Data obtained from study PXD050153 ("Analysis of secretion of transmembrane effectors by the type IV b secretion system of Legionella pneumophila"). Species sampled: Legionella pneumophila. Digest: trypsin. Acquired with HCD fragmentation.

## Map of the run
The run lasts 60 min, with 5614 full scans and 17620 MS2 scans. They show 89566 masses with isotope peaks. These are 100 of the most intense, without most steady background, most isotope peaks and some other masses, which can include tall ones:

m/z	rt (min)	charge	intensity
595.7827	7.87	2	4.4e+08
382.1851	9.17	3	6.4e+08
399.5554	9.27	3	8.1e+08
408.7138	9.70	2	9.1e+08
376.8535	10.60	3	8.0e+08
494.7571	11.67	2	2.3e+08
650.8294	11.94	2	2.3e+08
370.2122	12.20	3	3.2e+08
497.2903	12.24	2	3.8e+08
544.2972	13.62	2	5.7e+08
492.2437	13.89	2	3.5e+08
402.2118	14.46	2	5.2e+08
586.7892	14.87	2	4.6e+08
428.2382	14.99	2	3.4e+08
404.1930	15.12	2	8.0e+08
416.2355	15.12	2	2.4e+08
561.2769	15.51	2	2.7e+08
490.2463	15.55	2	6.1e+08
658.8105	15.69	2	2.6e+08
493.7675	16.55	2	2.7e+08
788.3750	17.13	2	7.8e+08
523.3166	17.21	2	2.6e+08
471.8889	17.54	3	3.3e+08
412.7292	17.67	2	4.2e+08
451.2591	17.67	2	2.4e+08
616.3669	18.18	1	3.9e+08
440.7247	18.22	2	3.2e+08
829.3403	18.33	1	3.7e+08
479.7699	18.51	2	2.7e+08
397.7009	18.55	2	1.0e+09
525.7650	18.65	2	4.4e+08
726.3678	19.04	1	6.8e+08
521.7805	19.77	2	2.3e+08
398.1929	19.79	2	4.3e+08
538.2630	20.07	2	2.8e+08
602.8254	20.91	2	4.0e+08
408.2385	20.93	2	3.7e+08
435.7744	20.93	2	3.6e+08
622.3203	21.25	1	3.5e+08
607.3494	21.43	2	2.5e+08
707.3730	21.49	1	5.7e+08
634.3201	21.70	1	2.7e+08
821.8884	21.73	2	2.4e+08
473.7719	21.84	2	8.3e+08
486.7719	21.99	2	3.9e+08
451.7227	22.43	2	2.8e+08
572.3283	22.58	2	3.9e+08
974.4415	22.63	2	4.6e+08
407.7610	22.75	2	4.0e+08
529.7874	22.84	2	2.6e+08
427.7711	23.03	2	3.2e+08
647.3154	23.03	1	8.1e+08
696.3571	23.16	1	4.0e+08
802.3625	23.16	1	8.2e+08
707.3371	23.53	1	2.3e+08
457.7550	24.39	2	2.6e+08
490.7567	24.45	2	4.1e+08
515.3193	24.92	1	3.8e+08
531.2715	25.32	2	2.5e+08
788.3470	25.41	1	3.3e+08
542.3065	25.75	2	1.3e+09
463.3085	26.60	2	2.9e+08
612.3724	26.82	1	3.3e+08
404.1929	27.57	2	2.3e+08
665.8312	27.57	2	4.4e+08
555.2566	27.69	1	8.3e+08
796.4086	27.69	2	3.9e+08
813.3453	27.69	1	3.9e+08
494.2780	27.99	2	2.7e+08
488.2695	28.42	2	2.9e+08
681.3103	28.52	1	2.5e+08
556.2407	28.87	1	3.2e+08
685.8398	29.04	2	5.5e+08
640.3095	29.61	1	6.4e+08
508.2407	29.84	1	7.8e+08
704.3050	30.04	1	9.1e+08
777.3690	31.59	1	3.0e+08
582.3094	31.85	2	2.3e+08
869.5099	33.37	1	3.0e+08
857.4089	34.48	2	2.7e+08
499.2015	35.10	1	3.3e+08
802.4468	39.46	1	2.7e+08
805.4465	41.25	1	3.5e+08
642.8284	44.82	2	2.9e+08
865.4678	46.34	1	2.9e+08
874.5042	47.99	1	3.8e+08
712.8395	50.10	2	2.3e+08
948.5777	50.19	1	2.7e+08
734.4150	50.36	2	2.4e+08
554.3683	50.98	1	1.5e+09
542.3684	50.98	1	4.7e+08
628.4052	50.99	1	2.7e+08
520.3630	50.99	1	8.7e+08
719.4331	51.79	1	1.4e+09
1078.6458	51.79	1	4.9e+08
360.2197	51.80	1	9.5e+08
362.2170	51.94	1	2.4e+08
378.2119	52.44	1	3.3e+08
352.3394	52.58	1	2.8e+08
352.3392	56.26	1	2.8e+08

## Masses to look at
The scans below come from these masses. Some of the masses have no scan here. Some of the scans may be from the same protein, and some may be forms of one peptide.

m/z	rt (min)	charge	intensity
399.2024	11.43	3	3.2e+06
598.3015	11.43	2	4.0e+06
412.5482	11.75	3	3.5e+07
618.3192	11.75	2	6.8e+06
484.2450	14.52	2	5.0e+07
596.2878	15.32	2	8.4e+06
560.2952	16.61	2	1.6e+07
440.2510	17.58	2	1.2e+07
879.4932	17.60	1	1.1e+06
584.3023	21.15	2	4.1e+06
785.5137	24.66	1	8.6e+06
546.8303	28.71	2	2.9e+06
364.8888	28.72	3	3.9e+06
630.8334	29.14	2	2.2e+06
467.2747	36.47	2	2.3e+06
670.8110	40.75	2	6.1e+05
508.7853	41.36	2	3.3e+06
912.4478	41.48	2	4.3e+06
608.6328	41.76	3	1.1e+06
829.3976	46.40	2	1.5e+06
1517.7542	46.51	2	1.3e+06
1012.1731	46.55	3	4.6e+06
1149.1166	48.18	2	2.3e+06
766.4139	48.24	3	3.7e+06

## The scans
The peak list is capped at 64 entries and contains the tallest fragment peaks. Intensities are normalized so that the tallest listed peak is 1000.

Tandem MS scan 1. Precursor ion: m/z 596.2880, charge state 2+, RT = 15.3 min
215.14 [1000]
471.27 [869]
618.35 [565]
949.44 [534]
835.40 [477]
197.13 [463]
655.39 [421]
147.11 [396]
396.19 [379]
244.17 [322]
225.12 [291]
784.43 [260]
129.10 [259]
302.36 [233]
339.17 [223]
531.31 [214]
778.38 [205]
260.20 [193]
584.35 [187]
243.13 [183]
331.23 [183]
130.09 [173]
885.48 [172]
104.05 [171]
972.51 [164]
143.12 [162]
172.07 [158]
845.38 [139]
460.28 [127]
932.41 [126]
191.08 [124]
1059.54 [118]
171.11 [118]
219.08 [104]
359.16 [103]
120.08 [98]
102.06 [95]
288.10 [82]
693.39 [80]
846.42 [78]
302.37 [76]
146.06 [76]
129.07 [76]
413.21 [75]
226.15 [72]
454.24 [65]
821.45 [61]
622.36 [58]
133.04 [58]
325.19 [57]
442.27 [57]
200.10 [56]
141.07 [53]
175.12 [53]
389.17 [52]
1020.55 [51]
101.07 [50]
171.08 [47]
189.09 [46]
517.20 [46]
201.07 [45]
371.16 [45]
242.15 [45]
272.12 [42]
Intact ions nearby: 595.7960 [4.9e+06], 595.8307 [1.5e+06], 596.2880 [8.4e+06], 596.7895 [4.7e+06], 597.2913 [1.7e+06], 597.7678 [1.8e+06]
Fragment annotation: {"147.11": "y1 +K", "260.20": "y2 +L", "331.23": "y3 +A", "460.28": "y4 +E", "531.31": "y5 +A", "618.35": "y6 +S", "778.38": "y7 +C(cam)", "835.40": "y8 +G", "949.44": "y9 +N", "243.13": "b2 +EL", "129.10": "y1-18", "130.09": "y1-17", "442.27": "y4-18", "932.41": "y9-17", "225.12": "b2-18", "339.17": "b3-18", "396.19": "b4-18", "102.06": "a1", "215.14": "a2", "172.07": "internal-NG", "272.12": "internal-AEA", "359.16": "internal-SAEA", "133.04": "imm(C(cam))"}
Ranked matches:
1) ELNGC(cam)SAEALK (very strong, 99%)
Protein: IcmE protein (icmE, O53087)

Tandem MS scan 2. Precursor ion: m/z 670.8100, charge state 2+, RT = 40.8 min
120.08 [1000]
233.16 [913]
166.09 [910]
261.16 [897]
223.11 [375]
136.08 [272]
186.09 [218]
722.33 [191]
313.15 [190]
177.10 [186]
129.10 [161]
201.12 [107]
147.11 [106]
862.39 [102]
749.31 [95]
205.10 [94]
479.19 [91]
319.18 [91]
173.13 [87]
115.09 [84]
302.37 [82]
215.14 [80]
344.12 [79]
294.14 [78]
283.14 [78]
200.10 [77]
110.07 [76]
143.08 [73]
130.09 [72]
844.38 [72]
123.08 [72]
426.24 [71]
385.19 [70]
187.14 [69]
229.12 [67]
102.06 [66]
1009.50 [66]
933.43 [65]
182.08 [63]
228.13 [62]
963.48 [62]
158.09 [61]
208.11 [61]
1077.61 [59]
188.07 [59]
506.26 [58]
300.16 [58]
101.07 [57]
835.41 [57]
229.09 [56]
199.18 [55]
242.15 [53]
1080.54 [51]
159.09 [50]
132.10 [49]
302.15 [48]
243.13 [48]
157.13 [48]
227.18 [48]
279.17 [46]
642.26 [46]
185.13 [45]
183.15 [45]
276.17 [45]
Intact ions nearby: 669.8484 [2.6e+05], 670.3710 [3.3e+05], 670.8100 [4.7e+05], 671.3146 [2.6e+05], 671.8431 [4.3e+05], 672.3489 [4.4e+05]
Fragment annotation: {"166.09": "y1 +F", "223.11": "y2 +G", "294.14": "y3 +A", "143.08": "b2 +AA", "200.10": "b3 +G", "749.31": "b8", "862.39": "b9 +L", "933.43": "b10 +A", "205.10": "y2-18", "844.38": "b9-18", "115.09": "a2", "300.16": "internal-ADL", "120.08": "imm(F)"}
Ranked matches:
1) AAGFTDADLANAGF (very strong, 99%)
Protein: IcmE protein (icmE, O53087)

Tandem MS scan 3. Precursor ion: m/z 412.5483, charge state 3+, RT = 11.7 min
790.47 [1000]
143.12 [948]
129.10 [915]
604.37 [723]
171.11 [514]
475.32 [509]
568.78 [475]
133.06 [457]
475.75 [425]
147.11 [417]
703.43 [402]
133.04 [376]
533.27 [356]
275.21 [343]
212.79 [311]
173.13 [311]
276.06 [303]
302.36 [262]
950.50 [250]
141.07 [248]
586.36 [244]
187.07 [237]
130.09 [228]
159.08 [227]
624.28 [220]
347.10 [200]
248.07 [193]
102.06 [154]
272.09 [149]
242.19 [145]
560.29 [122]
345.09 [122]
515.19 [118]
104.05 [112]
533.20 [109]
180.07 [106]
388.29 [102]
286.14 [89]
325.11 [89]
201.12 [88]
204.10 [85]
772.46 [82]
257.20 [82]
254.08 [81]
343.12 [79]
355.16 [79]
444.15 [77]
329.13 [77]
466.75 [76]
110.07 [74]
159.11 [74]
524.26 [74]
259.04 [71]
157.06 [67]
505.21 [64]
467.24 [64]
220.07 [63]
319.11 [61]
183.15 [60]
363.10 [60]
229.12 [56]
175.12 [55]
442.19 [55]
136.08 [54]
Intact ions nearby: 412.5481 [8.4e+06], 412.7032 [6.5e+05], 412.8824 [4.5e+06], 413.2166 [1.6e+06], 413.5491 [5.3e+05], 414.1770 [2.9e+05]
Fragment annotation: {"147.11": "y1 +K", "275.21": "y2 +K", "388.29": "y3 +L", "475.32": "y4 +S", "604.37": "y5 +E", "703.43": "y6 +V", "790.47": "y7 +S", "950.50": "y8 +C(cam)", "475.75": "y8(2+)", "533.27": "y9(2+) +D", "568.78": "y10(2+) +A", "171.11": "b2 +VA", "286.14": "b3 +D", "533.20": "b5 +C(cam)S", "129.10": "y1-18", "130.09": "y1-17", "257.20": "y2-18", "586.36": "y5-18", "772.46": "y7-18", "466.75": "y8-18(2+)", "467.24": "y8-17(2+)", "524.26": "y9-18(2+)", "515.19": "b5-18", "143.12": "a2", "505.21": "a5", "159.08": "internal-AD-28", "173.13": "internal-SL-28", "187.07": "internal-AD", "201.12": "internal-SL", "220.07": "internal-C(cam)S-28", "229.12": "internal-VE", "242.19": "internal-LK", "248.07": "internal-C(cam)S", "276.06": "internal-DC(cam)", "345.09": "internal-DC(cam)S-18", "347.10": "internal-ADC(cam)", "363.10": "internal-DC(cam)S", "102.06": "imm(E)", "133.04": "imm(C(cam))"}
Ranked matches:
1) VADC(cam)SVESLKK (very strong, 99%)
Protein: IcmE protein (icmE, O53087)

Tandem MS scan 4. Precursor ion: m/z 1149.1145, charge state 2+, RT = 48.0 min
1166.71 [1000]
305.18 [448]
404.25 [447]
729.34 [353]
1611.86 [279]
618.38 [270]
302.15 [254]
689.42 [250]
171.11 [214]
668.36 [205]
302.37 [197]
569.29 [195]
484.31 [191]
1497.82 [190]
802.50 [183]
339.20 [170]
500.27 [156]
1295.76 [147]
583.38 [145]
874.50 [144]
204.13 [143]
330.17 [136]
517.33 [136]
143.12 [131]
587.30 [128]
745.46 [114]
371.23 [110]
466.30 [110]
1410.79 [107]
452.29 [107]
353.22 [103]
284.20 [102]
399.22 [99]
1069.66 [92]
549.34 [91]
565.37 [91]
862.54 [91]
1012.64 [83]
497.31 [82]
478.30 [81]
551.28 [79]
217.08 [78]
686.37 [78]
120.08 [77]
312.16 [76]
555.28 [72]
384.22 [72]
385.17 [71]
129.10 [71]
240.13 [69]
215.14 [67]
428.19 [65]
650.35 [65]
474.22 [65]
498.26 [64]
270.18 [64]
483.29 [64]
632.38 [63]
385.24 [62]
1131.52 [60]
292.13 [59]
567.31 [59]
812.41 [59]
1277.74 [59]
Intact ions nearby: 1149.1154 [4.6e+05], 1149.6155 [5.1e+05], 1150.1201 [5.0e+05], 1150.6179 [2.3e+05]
Fragment annotation: {"204.13": "y2 +GK", "305.18": "y3 +T", "404.25": "y4 +V", "517.33": "y5 +I", "618.38": "y6 +T", "689.42": "y7 +A", "802.50": "y8 +L", "1012.64": "y10 +PI", "1069.66": "y11 +G", "1166.71": "y12 +P", "1295.76": "y13 +E", "1410.79": "y14 +D", "1497.82": "y15 +S", "1611.86": "y16 +N", "171.11": "b2 +AV", "284.20": "b3 +L", "399.22": "b4 +D", "500.27": "b5 +T", "587.30": "b6 +S", "686.37": "b7 +V", "1131.52": "b11", "129.10": "y1-18", "1277.74": "y13-18", "569.29": "b6-18", "668.36": "b7-18", "143.12": "a2", "371.23": "a4", "215.14": "internal-TI", "217.08": "internal-DT", "312.16": "internal-LDT-18", "330.17": "internal-LDT", "385.24": "internal-ATIV", "478.30": "internal-PGPIL", "549.34": "internal-PGPILA"}
Ranked matches:
1) AVLDTSVNSDEPGPILATIVTGK (very strong, 99%)
Protein: IcmE protein (icmE, O53087)

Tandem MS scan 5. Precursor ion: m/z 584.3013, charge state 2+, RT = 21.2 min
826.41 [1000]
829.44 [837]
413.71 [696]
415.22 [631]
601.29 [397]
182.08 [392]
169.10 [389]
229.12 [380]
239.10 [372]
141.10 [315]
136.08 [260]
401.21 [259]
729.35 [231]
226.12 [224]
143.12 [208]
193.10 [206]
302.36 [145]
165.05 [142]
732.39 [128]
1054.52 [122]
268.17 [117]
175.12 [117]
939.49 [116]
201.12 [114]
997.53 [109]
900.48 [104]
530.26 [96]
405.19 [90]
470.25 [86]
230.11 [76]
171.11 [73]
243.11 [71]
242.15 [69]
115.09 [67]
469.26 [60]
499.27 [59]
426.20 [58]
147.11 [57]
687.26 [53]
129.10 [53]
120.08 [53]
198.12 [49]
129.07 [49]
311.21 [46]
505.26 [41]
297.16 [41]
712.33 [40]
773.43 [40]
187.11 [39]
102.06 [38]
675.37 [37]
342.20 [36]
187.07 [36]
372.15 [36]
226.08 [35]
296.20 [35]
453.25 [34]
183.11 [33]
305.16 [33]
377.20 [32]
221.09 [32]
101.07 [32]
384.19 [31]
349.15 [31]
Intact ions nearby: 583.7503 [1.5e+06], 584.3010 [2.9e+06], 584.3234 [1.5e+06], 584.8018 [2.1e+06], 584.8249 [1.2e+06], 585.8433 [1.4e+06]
Fragment annotation: {"175.12": "y1 +R", "401.21": "y3 +PE", "530.26": "y4 +E", "601.29": "y5 +A", "729.35": "y6 +Q", "826.41": "y7 +P", "413.71": "y7(2+)", "939.49": "y8 +L", "470.25": "y8(2+)", "1054.52": "y9 +D", "229.12": "b2 +ID", "342.20": "b3 +L", "384.19": "y3-17", "712.33": "y6-17", "405.19": "y7-17(2+)", "201.12": "a2", "297.16": "internal-PQA", "426.20": "internal-PQAE", "101.07": "imm(Q)", "102.06": "imm(E)"}
Ranked matches:
1) IDLPQAEPER (strong, 90%)
Protein: Elongation factor 4 (lepA, Q5ZUD2)

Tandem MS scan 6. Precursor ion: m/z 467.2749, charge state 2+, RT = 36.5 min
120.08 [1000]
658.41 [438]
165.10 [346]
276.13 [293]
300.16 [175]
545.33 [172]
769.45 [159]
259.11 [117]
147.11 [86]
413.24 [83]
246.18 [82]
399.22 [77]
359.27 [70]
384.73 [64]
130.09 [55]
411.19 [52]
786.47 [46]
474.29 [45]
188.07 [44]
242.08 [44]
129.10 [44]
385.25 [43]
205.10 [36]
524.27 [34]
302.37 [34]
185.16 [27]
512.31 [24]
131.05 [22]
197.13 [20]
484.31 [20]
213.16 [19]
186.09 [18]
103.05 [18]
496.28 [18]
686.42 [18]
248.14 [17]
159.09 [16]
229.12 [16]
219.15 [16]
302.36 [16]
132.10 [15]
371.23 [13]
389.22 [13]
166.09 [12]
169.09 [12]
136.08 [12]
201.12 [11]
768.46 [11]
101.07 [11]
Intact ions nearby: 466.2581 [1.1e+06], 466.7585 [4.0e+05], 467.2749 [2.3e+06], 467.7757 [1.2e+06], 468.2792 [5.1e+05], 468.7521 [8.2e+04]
Fragment annotation: {"147.11": "y1 +K", "246.18": "y2 +V", "359.27": "y3 +L", "474.29": "y4 +D", "545.33": "y5 +A", "658.41": "y6 +I", "786.47": "y7 +Q", "276.13": "b2 +FQ", "389.22": "b3 +I", "129.10": "y1-18", "130.09": "y1-17", "768.46": "y7-18", "769.45": "y7-17", "384.73": "y7-18(2+)", "259.11": "b2-17", "248.14": "a2", "185.16": "internal-LV-28", "201.12": "internal-DL-28", "213.16": "internal-LV", "229.12": "internal-DL", "300.16": "internal-IAD", "399.22": "internal-ADLV", "413.24": "internal-IADL", "101.07": "imm(Q)", "120.08": "imm(F)"}
Ranked matches:
1) FQIADLVK (very strong, 99%)
Protein: Elongation factor 4 (lepA, Q5ZUD2)

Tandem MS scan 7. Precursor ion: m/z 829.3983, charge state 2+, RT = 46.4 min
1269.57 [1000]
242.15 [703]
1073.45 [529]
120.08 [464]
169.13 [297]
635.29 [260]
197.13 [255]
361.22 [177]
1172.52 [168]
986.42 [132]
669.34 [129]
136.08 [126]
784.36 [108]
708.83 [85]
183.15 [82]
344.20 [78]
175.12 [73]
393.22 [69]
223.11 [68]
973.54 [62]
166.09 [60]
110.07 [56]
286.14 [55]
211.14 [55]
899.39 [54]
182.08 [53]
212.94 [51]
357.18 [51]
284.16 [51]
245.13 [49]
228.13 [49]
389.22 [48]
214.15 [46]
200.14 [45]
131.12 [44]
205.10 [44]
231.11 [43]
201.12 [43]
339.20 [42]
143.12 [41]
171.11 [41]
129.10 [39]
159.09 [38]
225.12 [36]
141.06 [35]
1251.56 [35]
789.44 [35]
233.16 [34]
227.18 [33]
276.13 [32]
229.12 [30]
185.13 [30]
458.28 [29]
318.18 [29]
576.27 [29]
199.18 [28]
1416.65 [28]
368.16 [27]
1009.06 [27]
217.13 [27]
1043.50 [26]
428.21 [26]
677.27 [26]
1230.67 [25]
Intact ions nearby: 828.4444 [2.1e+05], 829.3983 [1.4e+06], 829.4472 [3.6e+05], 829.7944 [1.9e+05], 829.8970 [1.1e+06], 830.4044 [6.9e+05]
Fragment annotation: {"175.12": "y1 +R", "393.22": "y3 +AF", "669.34": "y5 +FE", "784.36": "y6 +D", "899.39": "y7 +D", "986.42": "y8 +S", "1073.45": "y9 +S", "1172.52": "y10 +V", "1269.57": "y11 +P", "635.29": "y11(2+)", "1416.65": "y12 +F", "708.83": "y12(2+)", "242.15": "b3 +AGL", "389.22": "b4 +F", "1251.56": "y11-18", "214.15": "a3", "361.22": "a4", "143.12": "internal-GL-28", "169.13": "internal-PV-28", "171.11": "internal-GL", "197.13": "internal-PV", "217.13": "internal-FP-28", "245.13": "internal-FP", "284.16": "internal-PVS", "318.18": "internal-GLF", "344.20": "internal-FPV", "120.08": "imm(F)"}
Ranked matches:
1) AGLFPVSSDDFEAFR (very strong, 99%)
Protein: Elongation factor 4 (lepA, Q5ZUD2)

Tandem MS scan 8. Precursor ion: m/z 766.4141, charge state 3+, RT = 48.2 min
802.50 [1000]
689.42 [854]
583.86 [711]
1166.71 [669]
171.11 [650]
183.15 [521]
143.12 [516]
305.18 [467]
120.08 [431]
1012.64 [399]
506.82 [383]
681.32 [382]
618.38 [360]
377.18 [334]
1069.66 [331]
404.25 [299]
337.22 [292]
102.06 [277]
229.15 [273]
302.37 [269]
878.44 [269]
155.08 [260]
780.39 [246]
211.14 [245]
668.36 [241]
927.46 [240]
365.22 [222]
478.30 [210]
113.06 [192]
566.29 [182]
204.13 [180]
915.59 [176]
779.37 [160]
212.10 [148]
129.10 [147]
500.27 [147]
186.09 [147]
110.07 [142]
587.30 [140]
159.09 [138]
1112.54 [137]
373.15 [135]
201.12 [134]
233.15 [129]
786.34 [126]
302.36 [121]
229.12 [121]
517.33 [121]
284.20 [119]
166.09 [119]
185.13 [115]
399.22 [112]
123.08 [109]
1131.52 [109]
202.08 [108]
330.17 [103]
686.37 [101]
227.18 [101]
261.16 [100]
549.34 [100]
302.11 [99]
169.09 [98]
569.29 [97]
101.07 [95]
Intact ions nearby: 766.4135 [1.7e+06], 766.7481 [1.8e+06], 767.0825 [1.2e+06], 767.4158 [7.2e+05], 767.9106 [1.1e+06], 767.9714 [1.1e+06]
Same neutral mass as scan 4, at another charge and at about the same time. The peaks in common include that scan's y4, y5, y6, y7, y8, y10, y11 and y12.
Fragment annotation: {"204.13": "y2 +GK", "305.18": "y3 +T", "404.25": "y4 +V", "517.33": "y5 +I", "618.38": "y6 +T", "689.42": "y7 +A", "802.50": "y8 +L", "915.59": "y9 +I", "1012.64": "y10 +P", "506.82": "y10(2+)", "1069.66": "y11 +G", "1166.71": "y12 +P", "583.86": "y12(2+)", "171.11": "b2 +AV", "284.20": "b3 +L", "399.22": "b4 +D", "500.27": "b5 +T", "587.30": "b6 +S", "686.37": "b7 +V", "1131.52": "b11", "129.10": "y1-18", "569.29": "b6-18", "668.36": "b7-18", "143.12": "a2", "155.08": "internal-PG", "183.15": "internal-PI-28", "185.13": "internal-LA", "201.12": "internal-VT", "202.08": "internal-NS", "211.14": "internal-PI", "227.18": "internal-IL", "229.12": "internal-LD", "330.17": "internal-LDT", "365.22": "internal-PGPI", "478.30": "internal-PGPIL", "549.34": "internal-PGPILA", "102.06": "imm(E)"}
Ranked matches:
1) AVLDTSVNSDEPGPILATIVTGK (very strong, 99%)
Protein: IcmE protein (icmE, O53087)

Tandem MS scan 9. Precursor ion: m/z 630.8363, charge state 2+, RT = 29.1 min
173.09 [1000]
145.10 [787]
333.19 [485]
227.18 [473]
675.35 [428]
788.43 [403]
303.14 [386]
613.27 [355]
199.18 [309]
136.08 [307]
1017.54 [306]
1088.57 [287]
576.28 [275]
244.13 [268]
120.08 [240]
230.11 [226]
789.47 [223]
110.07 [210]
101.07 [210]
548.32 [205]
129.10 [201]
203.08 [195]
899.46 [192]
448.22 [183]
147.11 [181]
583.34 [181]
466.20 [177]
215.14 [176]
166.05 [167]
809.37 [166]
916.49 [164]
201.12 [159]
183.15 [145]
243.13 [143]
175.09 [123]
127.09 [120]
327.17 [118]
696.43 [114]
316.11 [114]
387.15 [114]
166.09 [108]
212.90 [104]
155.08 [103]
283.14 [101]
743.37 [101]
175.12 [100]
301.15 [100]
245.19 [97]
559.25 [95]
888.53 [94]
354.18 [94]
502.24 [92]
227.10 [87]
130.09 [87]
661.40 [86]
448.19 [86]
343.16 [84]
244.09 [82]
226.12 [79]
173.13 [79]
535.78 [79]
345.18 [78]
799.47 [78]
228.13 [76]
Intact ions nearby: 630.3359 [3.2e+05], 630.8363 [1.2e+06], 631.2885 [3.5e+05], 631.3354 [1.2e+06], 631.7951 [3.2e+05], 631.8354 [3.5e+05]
Fragment annotation: {"147.11": "y1 +K", "333.19": "y2 +W", "448.22": "y3 +D", "576.28": "y4 +Q", "675.35": "y5 +V", "788.43": "y6 +L", "916.49": "y7 +Q", "1017.54": "y8 +T", "1088.57": "y9 +A", "173.09": "b2 +TA", "244.13": "b3 +A", "345.18": "b4 +T", "129.10": "y1-18", "130.09": "y1-17", "559.25": "y4-17", "899.46": "y7-17", "535.78": "y9-18(2+)", "155.08": "b2-18", "226.12": "b3-18", "327.17": "b4-18", "145.10": "a2", "228.13": "internal-VQ", "230.11": "internal-TQ", "244.09": "internal-QD", "283.14": "internal-ATQ-18", "301.15": "internal-ATQ", "343.16": "internal-VQD", "101.07": "imm(Q)"}
Ranked matches:
1) TAATQLVQDWK (very strong, 99%)
Protein: IcmE protein (icmE, O53087)

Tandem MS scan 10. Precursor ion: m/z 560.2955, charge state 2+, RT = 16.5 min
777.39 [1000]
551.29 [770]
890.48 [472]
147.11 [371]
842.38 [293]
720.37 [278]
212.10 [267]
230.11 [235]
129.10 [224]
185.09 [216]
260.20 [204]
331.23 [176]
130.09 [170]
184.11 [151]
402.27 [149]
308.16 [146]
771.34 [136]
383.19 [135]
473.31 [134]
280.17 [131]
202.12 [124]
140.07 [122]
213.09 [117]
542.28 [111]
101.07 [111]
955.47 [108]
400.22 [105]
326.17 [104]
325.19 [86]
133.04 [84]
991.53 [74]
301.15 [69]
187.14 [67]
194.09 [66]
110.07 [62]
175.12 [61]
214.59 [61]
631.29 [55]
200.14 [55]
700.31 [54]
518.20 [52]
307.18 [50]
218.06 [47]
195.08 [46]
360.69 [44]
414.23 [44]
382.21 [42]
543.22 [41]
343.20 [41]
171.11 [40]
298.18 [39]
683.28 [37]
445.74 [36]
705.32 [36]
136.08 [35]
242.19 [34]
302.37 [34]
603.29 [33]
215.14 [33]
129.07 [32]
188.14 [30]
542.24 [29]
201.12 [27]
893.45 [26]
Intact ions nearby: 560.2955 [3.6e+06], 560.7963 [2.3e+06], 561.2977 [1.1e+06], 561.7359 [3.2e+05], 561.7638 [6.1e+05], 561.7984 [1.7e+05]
Fragment annotation: {"147.11": "y1 +K", "260.20": "y2 +L", "331.23": "y3 +A", "402.27": "y4 +A", "473.31": "y5 +A", "720.37": "y7 +C(cam)S", "360.69": "y7(2+)", "777.39": "y8 +G", "890.48": "y9 +L", "445.74": "y9(2+)", "991.53": "y10 +T", "230.11": "b2 +QT", "343.20": "b3 +L", "400.22": "b4 +G", "129.10": "y1-18", "130.09": "y1-17", "242.19": "y2-18", "212.10": "b2-18", "213.09": "b2-17", "325.19": "b3-18", "326.17": "b3-17", "382.21": "b4-18", "383.19": "b4-17", "542.24": "b5-18", "543.22": "b5-17", "700.31": "b7-18", "771.34": "b8-18", "842.38": "b9-18", "955.47": "b10-18", "101.07": "a1", "202.12": "a2", "551.29": "precursor-18(2+)", "171.11": "internal-LG", "187.14": "internal-TL-28", "215.14": "internal-TL", "218.06": "internal-GC(cam)", "301.15": "internal-SAAA", "133.04": "imm(C(cam))"}
Ranked matches:
1) QTLGC(cam)SAAALK (very strong, 99%)
Protein: IcmE protein (icmE, O53087)

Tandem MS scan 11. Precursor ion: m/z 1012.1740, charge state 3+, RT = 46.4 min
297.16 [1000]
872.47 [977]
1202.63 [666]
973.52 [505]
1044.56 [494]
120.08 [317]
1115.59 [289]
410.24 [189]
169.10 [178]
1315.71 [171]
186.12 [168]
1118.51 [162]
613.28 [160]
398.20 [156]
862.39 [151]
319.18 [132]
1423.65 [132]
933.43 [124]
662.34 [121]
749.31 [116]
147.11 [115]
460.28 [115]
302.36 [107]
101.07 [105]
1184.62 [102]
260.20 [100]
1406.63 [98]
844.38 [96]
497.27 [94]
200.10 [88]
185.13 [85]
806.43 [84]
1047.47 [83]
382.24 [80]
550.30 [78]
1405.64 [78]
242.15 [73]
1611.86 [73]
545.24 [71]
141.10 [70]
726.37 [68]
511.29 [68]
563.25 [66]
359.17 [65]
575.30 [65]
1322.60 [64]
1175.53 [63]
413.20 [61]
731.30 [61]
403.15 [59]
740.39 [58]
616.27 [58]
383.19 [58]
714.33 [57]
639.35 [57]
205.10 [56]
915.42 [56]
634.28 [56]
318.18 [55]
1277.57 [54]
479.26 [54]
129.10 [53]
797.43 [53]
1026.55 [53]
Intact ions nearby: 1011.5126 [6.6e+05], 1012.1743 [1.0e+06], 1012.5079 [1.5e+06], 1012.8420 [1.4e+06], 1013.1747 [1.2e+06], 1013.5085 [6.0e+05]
Compared with scan 2, the neutral mass is about 1693.89 Da heavier. Recurring here: scan 2's b3, b8, b9 and b10.
Fragment annotation: {"147.11": "y1 +K", "260.20": "y2 +I", "460.28": "y4 +AE", "575.30": "y5 +D", "662.34": "y6 +S", "872.47": "y8 +PL", "973.52": "y9 +T", "1044.56": "y10 +A", "1115.59": "y11 +A", "1202.63": "y12 +S", "1315.71": "y13 +I", "1611.86": "y16 +PAQ", "806.43": "y16(2+)", "200.10": "b3 +AAG", "563.25": "b6 +FTD", "634.28": "b7 +A", "749.31": "b8 +D", "862.39": "b9 +L", "933.43": "b10 +A", "1047.47": "b11 +N", "1118.51": "b12 +A", "1175.53": "b13 +G", "1322.60": "b14 +F", "1423.65": "b15 +T", "129.10": "y1-18", "1026.55": "y10-18", "1184.62": "y12-18", "797.43": "y16-18(2+)", "545.24": "b6-18", "616.27": "b7-18", "731.30": "b8-18", "844.38": "b9-18", "915.42": "b10-18", "1405.64": "b15-18", "1406.63": "b15-17", "141.10": "internal-PA-28", "169.10": "internal-PA", "185.13": "internal-LA", "205.10": "internal-GF", "242.15": "internal-QI", "297.16": "internal-PAQ", "398.20": "internal-TPAQ", "403.15": "internal-TDAD", "410.24": "internal-PAQI", "413.20": "internal-PLSD", "497.27": "internal-PAQIS", "613.28": "internal-PLSDAE", "101.07": "imm(Q)", "120.08": "imm(F)"}
Ranked matches:
1) AAGFTDADLANAGFTPAQISAATPLSDAEIK (very strong, 99%)
Protein: IcmE protein (icmE, O53087)

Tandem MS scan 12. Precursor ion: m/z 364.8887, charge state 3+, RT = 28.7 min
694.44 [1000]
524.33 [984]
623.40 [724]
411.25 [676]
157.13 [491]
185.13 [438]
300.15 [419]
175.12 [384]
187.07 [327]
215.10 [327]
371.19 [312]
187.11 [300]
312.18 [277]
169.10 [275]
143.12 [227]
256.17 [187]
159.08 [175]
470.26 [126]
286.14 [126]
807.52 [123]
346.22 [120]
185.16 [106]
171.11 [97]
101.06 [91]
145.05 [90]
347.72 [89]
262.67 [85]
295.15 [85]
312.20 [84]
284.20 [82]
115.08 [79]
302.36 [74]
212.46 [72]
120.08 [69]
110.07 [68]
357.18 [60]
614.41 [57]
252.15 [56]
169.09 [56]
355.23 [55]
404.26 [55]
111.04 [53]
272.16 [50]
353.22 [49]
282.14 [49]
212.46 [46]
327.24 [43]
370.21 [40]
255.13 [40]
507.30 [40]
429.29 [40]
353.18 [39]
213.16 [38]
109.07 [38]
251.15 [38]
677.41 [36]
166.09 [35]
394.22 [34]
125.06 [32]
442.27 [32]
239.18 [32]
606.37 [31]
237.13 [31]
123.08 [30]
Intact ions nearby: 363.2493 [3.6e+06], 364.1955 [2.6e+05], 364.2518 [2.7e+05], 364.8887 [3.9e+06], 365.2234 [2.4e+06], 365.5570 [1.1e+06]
Fragment annotation: {"175.12": "y1 +R", "312.18": "y2 +H", "411.25": "y3 +V", "524.33": "y4 +I", "262.67": "y4(2+)", "623.40": "y5 +V", "312.20": "y5(2+)", "694.44": "y6 +A", "347.72": "y6(2+)", "807.52": "y7 +L", "404.26": "y7(2+)", "215.10": "b2 +VD", "286.14": "b3 +A", "470.26": "b5 +LA", "295.15": "y2-17", "394.22": "y3-17", "507.30": "y4-17", "606.37": "y5-17", "677.41": "y6-17", "187.11": "a2", "442.27": "a5", "143.12": "internal-AV-28", "157.13": "internal-AL-28", "159.08": "internal-DA-28", "171.11": "internal-AV", "185.13": "internal-AL", "185.16": "internal-VI-28", "187.07": "internal-DA", "213.16": "internal-VI", "237.13": "internal-VH", "256.17": "internal-ALA", "284.20": "internal-LAV", "300.15": "internal-DAL", "355.23": "internal-ALAV", "371.19": "internal-DALA", "110.07": "imm(H)"}
Ranked matches:
1) VDALAVIVHR (very strong, 99%)
Protein: Elongation factor 4 (lepA, Q5ZUD2)

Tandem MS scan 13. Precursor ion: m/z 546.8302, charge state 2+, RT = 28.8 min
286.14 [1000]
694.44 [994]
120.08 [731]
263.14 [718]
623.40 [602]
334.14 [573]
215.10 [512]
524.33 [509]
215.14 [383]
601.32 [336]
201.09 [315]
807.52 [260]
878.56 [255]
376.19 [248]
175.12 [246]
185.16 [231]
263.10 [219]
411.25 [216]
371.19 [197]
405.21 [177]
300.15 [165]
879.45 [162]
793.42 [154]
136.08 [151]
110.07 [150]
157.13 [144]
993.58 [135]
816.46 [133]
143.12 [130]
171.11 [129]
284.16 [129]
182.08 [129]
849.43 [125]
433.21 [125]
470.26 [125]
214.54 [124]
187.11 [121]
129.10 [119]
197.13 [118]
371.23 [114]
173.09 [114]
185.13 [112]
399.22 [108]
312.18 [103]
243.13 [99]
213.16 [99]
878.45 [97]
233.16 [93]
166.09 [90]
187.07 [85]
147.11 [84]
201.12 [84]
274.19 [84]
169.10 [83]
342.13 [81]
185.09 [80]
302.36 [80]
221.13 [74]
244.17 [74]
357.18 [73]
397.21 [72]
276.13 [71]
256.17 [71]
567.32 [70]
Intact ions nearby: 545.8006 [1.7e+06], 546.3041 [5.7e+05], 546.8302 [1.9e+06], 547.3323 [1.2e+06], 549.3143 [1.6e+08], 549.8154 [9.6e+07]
Same neutral mass as scan 12, at another charge and at about the same time. The peaks in common include that scan's b5, y1, y2, y3, y4, y5, y6 and y7.
Fragment annotation: {"175.12": "y1 +R", "312.18": "y2 +H", "411.25": "y3 +V", "524.33": "y4 +I", "623.40": "y5 +V", "694.44": "y6 +A", "807.52": "y7 +L", "878.56": "y8 +A", "993.58": "y9 +D", "215.10": "b2 +VD", "286.14": "b3 +A", "399.22": "b4 +L", "470.26": "b5 +A", "187.11": "a2", "371.23": "a4", "256.17": "internal-ALA", "300.15": "internal-DAL", "371.19": "internal-DALA", "110.07": "imm(H)"}
Ranked matches:
1) VDALAVIVHR (very strong, 99%)
Protein: Elongation factor 4 (lepA, Q5ZUD2)

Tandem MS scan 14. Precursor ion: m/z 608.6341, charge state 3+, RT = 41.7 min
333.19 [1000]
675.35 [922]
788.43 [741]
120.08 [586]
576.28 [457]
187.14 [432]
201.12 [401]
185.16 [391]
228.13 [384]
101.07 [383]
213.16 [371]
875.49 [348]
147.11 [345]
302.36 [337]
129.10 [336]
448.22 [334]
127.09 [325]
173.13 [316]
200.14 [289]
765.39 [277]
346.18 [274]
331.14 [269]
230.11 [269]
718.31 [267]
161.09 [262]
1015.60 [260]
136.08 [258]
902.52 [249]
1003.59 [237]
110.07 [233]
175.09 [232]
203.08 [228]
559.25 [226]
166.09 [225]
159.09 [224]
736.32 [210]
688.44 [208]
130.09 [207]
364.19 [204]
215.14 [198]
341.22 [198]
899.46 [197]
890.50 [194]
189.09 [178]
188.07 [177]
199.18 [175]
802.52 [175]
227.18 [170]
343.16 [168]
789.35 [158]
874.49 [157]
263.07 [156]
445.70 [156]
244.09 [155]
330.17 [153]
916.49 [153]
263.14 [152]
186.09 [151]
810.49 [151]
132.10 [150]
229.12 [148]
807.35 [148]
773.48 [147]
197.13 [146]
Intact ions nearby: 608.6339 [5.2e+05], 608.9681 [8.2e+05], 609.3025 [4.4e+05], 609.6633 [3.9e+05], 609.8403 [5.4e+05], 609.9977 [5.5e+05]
Against scan 9, this peptide measures about 563.22 Da heavier. Recurring here: scan 9's y1, y2, y3, y4, y5, y6 and y7. Shifted by that mass: scan 9's b2 to 736.32 (b7 here), b3 to 807.35 (b8 here).
Fragment annotation: {"147.11": "y1 +K", "333.19": "y2 +W", "448.22": "y3 +D", "576.28": "y4 +Q", "675.35": "y5 +V", "788.43": "y6 +L", "916.49": "y7 +Q", "189.09": "b2 +TS", "736.32": "b7", "807.35": "b8 +A", "129.10": "y1-18", "130.09": "y1-17", "559.25": "y4-17", "899.46": "y7-17", "718.31": "b7-18", "789.35": "b8-18", "161.09": "a2", "341.22": "internal-QLV", "343.16": "internal-VQD", "101.07": "imm(Q)", "159.09": "imm(W)"}
Ranked matches:
1) TSDM(ox)LTAATQLVQDWK (very strong, 99%)
Protein: IcmE protein (icmE, O53087)

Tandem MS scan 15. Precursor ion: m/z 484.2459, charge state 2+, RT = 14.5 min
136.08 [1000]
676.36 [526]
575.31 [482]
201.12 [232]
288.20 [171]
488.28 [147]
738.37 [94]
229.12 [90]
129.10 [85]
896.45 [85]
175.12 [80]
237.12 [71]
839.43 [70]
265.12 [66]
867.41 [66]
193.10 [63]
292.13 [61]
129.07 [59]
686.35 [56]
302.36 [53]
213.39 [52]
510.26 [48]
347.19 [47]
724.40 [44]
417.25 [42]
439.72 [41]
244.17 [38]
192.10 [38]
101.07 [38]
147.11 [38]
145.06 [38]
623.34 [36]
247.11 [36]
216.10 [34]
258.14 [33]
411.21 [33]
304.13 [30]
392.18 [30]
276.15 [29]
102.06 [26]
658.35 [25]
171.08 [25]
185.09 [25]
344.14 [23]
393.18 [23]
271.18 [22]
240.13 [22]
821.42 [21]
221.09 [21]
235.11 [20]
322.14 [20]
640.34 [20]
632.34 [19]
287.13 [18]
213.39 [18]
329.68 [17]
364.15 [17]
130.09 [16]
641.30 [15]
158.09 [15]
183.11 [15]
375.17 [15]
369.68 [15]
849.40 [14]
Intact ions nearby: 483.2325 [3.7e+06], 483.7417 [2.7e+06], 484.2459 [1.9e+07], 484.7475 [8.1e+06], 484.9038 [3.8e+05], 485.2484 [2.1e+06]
Fragment annotation: {"175.12": "y1 +R", "288.20": "y2 +L", "417.25": "y3 +E", "488.28": "y4 +A", "575.31": "y5 +S", "676.36": "y6 +T", "839.43": "y7 +Y", "896.45": "y8 +G", "129.07": "b2 +AG", "292.13": "b3 +Y", "393.18": "b4 +T", "158.09": "y1-17", "271.18": "y2-17", "658.35": "y6-18", "329.68": "y6-18(2+)", "821.42": "y7-18", "411.21": "y7-18(2+)", "439.72": "y8-18(2+)", "375.17": "b4-18", "101.07": "a2", "193.10": "internal-GY-28", "221.09": "internal-GY", "237.12": "internal-YT-28", "247.11": "internal-YT-18", "265.12": "internal-YT", "304.13": "internal-GYT-18", "322.14": "internal-GYT", "102.06": "imm(E)", "136.08": "imm(Y)"}
Ranked matches:
1) AGYTSAELR (very strong, 99%)
Protein: IcmE protein (icmE, O53087)

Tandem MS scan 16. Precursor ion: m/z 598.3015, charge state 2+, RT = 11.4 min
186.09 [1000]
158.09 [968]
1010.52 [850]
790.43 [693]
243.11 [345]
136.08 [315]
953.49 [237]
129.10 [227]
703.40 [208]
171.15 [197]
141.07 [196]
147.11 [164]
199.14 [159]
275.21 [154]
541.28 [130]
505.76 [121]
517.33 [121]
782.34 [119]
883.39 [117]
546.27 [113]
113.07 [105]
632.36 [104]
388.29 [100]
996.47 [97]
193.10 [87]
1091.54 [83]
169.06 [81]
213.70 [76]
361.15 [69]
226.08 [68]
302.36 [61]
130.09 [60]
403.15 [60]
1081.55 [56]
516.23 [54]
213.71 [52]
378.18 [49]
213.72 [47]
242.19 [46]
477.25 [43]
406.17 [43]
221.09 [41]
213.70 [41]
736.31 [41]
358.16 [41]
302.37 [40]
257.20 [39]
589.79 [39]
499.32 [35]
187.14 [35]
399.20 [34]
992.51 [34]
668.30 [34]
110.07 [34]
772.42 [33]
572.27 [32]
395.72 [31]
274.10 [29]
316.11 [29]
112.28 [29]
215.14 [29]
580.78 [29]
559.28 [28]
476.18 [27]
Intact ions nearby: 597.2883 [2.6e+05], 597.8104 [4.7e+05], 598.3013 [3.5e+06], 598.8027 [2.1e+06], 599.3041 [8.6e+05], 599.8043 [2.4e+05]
Fragment annotation: {"147.11": "y1 +K", "275.21": "y2 +K", "388.29": "y3 +L", "517.33": "y4 +E", "632.36": "y5 +D", "703.40": "y6 +A", "790.43": "y7 +S", "395.72": "y7(2+)", "953.49": "y8 +Y", "477.25": "y8(2+)", "1010.52": "y9 +G", "505.76": "y9(2+)", "1081.55": "y10 +A", "541.28": "y10(2+)", "186.09": "b2 +NA", "243.11": "b3 +G", "406.17": "b4 +Y", "129.10": "y1-18", "130.09": "y1-17", "257.20": "y2-18", "499.32": "y4-18", "772.42": "y7-18", "992.51": "y9-18", "169.06": "b2-17", "226.08": "b3-17", "476.18": "b5-17", "158.09": "a2", "378.18": "a4", "589.79": "precursor-17(2+)", "193.10": "internal-GY-28", "221.09": "internal-GY", "242.19": "internal-LK", "274.10": "internal-SAD", "316.11": "internal-ADE", "358.16": "internal-DEL", "403.15": "internal-SADE", "136.08": "imm(Y)"}
Ranked matches:
1) NAGYSADELKK (very strong, 99%)
Protein: IcmE protein (icmE, O53087)

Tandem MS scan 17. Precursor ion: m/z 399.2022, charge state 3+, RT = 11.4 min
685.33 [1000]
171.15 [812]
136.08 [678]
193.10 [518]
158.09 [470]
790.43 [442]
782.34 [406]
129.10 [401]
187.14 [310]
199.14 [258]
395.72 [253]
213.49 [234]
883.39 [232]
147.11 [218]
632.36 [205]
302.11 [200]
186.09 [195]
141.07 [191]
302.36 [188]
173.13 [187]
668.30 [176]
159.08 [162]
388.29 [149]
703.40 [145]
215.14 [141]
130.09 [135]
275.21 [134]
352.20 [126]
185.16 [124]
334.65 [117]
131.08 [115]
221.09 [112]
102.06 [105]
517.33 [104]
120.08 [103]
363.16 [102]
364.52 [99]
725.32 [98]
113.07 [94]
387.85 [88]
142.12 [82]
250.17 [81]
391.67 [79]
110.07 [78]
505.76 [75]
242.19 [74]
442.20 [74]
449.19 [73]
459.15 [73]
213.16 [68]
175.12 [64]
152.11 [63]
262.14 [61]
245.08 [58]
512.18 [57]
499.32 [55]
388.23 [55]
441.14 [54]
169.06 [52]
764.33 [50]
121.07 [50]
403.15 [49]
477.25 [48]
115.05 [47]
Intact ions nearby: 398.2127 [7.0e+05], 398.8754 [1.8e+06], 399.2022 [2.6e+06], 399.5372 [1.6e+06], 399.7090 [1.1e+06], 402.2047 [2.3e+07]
The same neutral mass as scan 16, at another charge and at about the same time. The peaks in common include scan 16's y3, y4, y5, y6, y7, y7(2+), y8(2+) and y9(2+).
Fragment annotation: {"147.11": "y1 +K", "275.21": "y2 +K", "388.29": "y3 +L", "517.33": "y4 +E", "632.36": "y5 +D", "703.40": "y6 +A", "352.20": "y6(2+)", "790.43": "y7 +S", "395.72": "y7(2+)", "477.25": "y8(2+) +Y", "505.76": "y9(2+) +G", "186.09": "b2 +NA", "129.10": "y1-18", "130.09": "y1-17", "499.32": "y4-18", "250.17": "y4-18(2+)", "169.06": "b2-17", "158.09": "a2", "403.15": "internal-SADE", "102.06": "imm(E)", "136.08": "imm(Y)"}
Ranked matches:
1) NAGYSADELKK (very strong, 99%)
Protein: IcmE protein (icmE, O53087)

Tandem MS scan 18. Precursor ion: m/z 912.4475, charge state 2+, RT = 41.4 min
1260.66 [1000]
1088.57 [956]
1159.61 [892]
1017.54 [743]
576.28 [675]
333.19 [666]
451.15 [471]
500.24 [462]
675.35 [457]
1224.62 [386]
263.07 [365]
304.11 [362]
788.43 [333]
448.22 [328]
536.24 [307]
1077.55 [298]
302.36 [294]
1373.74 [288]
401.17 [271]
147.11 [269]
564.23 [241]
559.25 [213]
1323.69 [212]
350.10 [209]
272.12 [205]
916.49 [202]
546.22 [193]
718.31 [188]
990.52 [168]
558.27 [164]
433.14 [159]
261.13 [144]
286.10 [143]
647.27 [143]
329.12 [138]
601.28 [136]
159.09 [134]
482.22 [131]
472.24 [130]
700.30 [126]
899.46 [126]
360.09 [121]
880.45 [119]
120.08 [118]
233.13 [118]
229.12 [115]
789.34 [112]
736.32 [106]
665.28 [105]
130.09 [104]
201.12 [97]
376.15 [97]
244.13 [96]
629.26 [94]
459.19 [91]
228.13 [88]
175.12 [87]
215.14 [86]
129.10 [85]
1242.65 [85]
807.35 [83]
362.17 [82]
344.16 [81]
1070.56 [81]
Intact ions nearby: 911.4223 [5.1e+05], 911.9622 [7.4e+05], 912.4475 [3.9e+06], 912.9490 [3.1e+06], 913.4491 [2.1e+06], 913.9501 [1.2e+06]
The same neutral mass as scan 14, in a different charge state and at about the same time. Recurring here: scan 14's b8, y1, y2, y3, y4, y5, y6 and y7.
Fragment annotation: {"147.11": "y1 +K", "333.19": "y2 +W", "448.22": "y3 +D", "576.28": "y4 +Q", "675.35": "y5 +V", "788.43": "y6 +L", "916.49": "y7 +Q", "1017.54": "y8 +T", "1088.57": "y9 +A", "1159.61": "y10 +A", "1260.66": "y11 +T", "1373.74": "y12 +L", "304.11": "b3 +TSD", "451.15": "b4 +M(ox)", "564.23": "b5 +L", "665.28": "b6 +T", "736.32": "b7 +A", "807.35": "b8 +A", "129.10": "y1-18", "130.09": "y1-17", "558.27": "y4-18", "559.25": "y4-17", "899.46": "y7-17", "1070.56": "y9-18", "1242.65": "y11-18", "286.10": "b3-18", "433.14": "b4-18", "546.22": "b5-18", "601.28": "b6-64", "647.27": "b6-18", "718.31": "b7-18", "789.34": "b8-18", "536.24": "a5", "880.45": "precursor-64(2+)", "215.14": "internal-LT", "228.13": "internal-VQ", "233.13": "internal-M(ox)L-28", "244.13": "internal-TAA", "261.13": "internal-M(ox)L", "263.07": "internal-DM(ox)", "344.16": "internal-M(ox)LT-18", "350.10": "internal-SDM(ox)", "362.17": "internal-M(ox)LT", "376.15": "internal-DM(ox)L", "159.09": "imm(W)"}
Ranked matches:
1) TSDM(ox)LTAATQLVQDWK (very strong, 99%)
Protein: IcmE protein (icmE, O53087)
Probably co-isolated: DGVEVVFSSTDSQLLAR (2+), giving y1 175.12, b3 272.12, b4 401.17, b5 500.24, y9 990.52, y10 1077.55, y11 1224.62, y12 1323.69

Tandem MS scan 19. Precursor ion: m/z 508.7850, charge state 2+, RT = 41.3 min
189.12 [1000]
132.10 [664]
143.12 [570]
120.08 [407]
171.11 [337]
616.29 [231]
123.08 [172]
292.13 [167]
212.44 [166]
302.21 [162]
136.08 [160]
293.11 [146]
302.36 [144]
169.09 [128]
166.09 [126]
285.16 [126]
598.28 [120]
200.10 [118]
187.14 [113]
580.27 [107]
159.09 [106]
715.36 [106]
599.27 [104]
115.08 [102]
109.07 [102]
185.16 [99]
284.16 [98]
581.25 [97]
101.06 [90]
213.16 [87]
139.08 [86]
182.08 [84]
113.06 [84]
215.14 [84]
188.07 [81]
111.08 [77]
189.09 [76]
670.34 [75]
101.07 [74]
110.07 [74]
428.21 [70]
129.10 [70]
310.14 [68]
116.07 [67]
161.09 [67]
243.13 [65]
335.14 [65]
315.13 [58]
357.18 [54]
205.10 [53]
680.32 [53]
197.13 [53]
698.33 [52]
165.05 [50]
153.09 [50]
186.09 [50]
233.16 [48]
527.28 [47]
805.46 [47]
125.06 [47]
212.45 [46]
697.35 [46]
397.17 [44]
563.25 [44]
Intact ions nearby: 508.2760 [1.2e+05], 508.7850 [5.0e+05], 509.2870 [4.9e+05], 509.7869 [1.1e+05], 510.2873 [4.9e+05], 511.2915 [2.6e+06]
Fragment annotation: {"132.10": "y1 +L", "189.12": "y2 +G", "302.21": "y3 +I", "189.09": "b2 +ST", "616.29": "b6", "715.36": "b7 +V", "171.11": "y2-18", "284.16": "b3-18", "598.28": "b6-18", "599.27": "b6-17", "697.35": "b7-18", "698.33": "b7-17", "161.09": "a2", "285.16": "internal-NAV", "315.13": "internal-ENA", "357.18": "internal-LEN", "428.21": "internal-LENA"}
Ranked matches:
1) STLENAVIGL (very strong, 99%)
Protein: IcmE protein (icmE, O53087)

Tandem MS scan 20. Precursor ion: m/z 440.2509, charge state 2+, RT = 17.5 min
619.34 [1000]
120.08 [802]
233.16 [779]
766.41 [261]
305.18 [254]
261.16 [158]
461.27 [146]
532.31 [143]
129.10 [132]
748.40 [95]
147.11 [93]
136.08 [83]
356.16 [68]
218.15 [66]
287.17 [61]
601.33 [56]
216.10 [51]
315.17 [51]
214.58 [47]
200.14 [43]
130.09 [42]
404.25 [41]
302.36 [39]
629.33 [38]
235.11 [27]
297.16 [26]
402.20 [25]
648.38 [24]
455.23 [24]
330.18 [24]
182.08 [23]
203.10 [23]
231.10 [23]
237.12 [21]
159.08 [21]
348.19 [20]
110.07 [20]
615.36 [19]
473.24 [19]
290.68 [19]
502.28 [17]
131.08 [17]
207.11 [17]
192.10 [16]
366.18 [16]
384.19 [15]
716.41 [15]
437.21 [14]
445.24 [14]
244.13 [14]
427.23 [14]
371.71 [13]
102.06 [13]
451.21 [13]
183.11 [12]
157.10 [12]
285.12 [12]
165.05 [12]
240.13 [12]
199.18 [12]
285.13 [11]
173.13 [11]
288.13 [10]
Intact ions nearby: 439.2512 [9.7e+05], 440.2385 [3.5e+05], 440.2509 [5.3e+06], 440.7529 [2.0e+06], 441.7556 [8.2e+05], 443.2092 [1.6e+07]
Fragment annotation: {"147.11": "y1 +K", "218.15": "y2 +A", "305.18": "y3 +S", "404.25": "y4 +V", "461.27": "y5 +G", "532.31": "y6 +A", "619.34": "y7 +S", "766.41": "y8 +F", "261.16": "b2 +LF", "348.19": "b3 +S", "129.10": "y1-18", "130.09": "y1-17", "200.14": "y2-18", "287.17": "y3-18", "601.33": "y7-18", "748.40": "y8-18", "330.18": "b3-18", "233.16": "a2", "131.08": "internal-SA-28", "157.10": "internal-GV", "159.08": "internal-SA", "207.11": "internal-FS-28", "216.10": "internal-SAG", "235.11": "internal-FS", "244.13": "internal-GVS", "315.17": "internal-SAGV", "120.08": "imm(F)"}
Ranked matches:
1) LFSAGVSAK (very strong, 99%)
Protein: IcmE protein (icmE, O53087)

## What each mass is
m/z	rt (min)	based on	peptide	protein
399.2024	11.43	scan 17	NAGYSADELKK	icmE
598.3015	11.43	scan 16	NAGYSADELKK	icmE
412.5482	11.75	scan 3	VADC(cam)SVESLKK	icmE
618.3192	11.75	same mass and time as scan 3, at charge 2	VADC(cam)SVESLKK	icmE
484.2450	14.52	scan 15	AGYTSAELR	icmE
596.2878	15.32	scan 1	ELNGC(cam)SAEALK	icmE
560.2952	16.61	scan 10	QTLGC(cam)SAAALK	icmE
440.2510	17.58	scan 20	LFSAGVSAK	icmE
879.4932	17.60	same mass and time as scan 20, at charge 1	LFSAGVSAK	icmE
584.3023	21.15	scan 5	IDLPQAEPER	lepA
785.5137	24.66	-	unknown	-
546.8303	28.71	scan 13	VDALAVIVHR	lepA
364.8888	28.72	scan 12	VDALAVIVHR	lepA
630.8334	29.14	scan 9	TAATQLVQDWK	icmE
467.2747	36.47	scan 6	FQIADLVK	lepA
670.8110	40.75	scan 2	AAGFTDADLANAGF	icmE
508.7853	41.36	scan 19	STLENAVIGL	icmE
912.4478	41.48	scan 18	TSDM(ox)LTAATQLVQDWK	icmE
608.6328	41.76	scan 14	TSDM(ox)LTAATQLVQDWK	icmE
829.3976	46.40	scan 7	AGLFPVSSDDFEAFR	lepA
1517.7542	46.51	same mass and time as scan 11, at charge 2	AAGFTDADLANAGFTPAQISAATPLSDAEIK	icmE
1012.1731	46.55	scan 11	AAGFTDADLANAGFTPAQISAATPLSDAEIK	icmE
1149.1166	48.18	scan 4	AVLDTSVNSDEPGPILATIVTGK	icmE
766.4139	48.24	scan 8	AVLDTSVNSDEPGPILATIVTGK	icmE

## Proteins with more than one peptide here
- Scans 1, 2, 3, 4, 8, 9, 10, 11, 14, 15, 16, 17, 18, 19 and 20: 12 peptides of IcmE protein (icmE, O53087). These scans cover residues 411-441, 453-461, 465-475, 520-530, 543-553, 704-723, 798-813, 871-893 and 999-1008 of its 1048 residues.
- Scans 5, 6, 7, 12 and 13: 4 peptides of Elongation factor 4 (lepA, Q5ZUD2). These scans cover residues 145-154, 309-323, 487-494 and 504-513 of its 610 residues.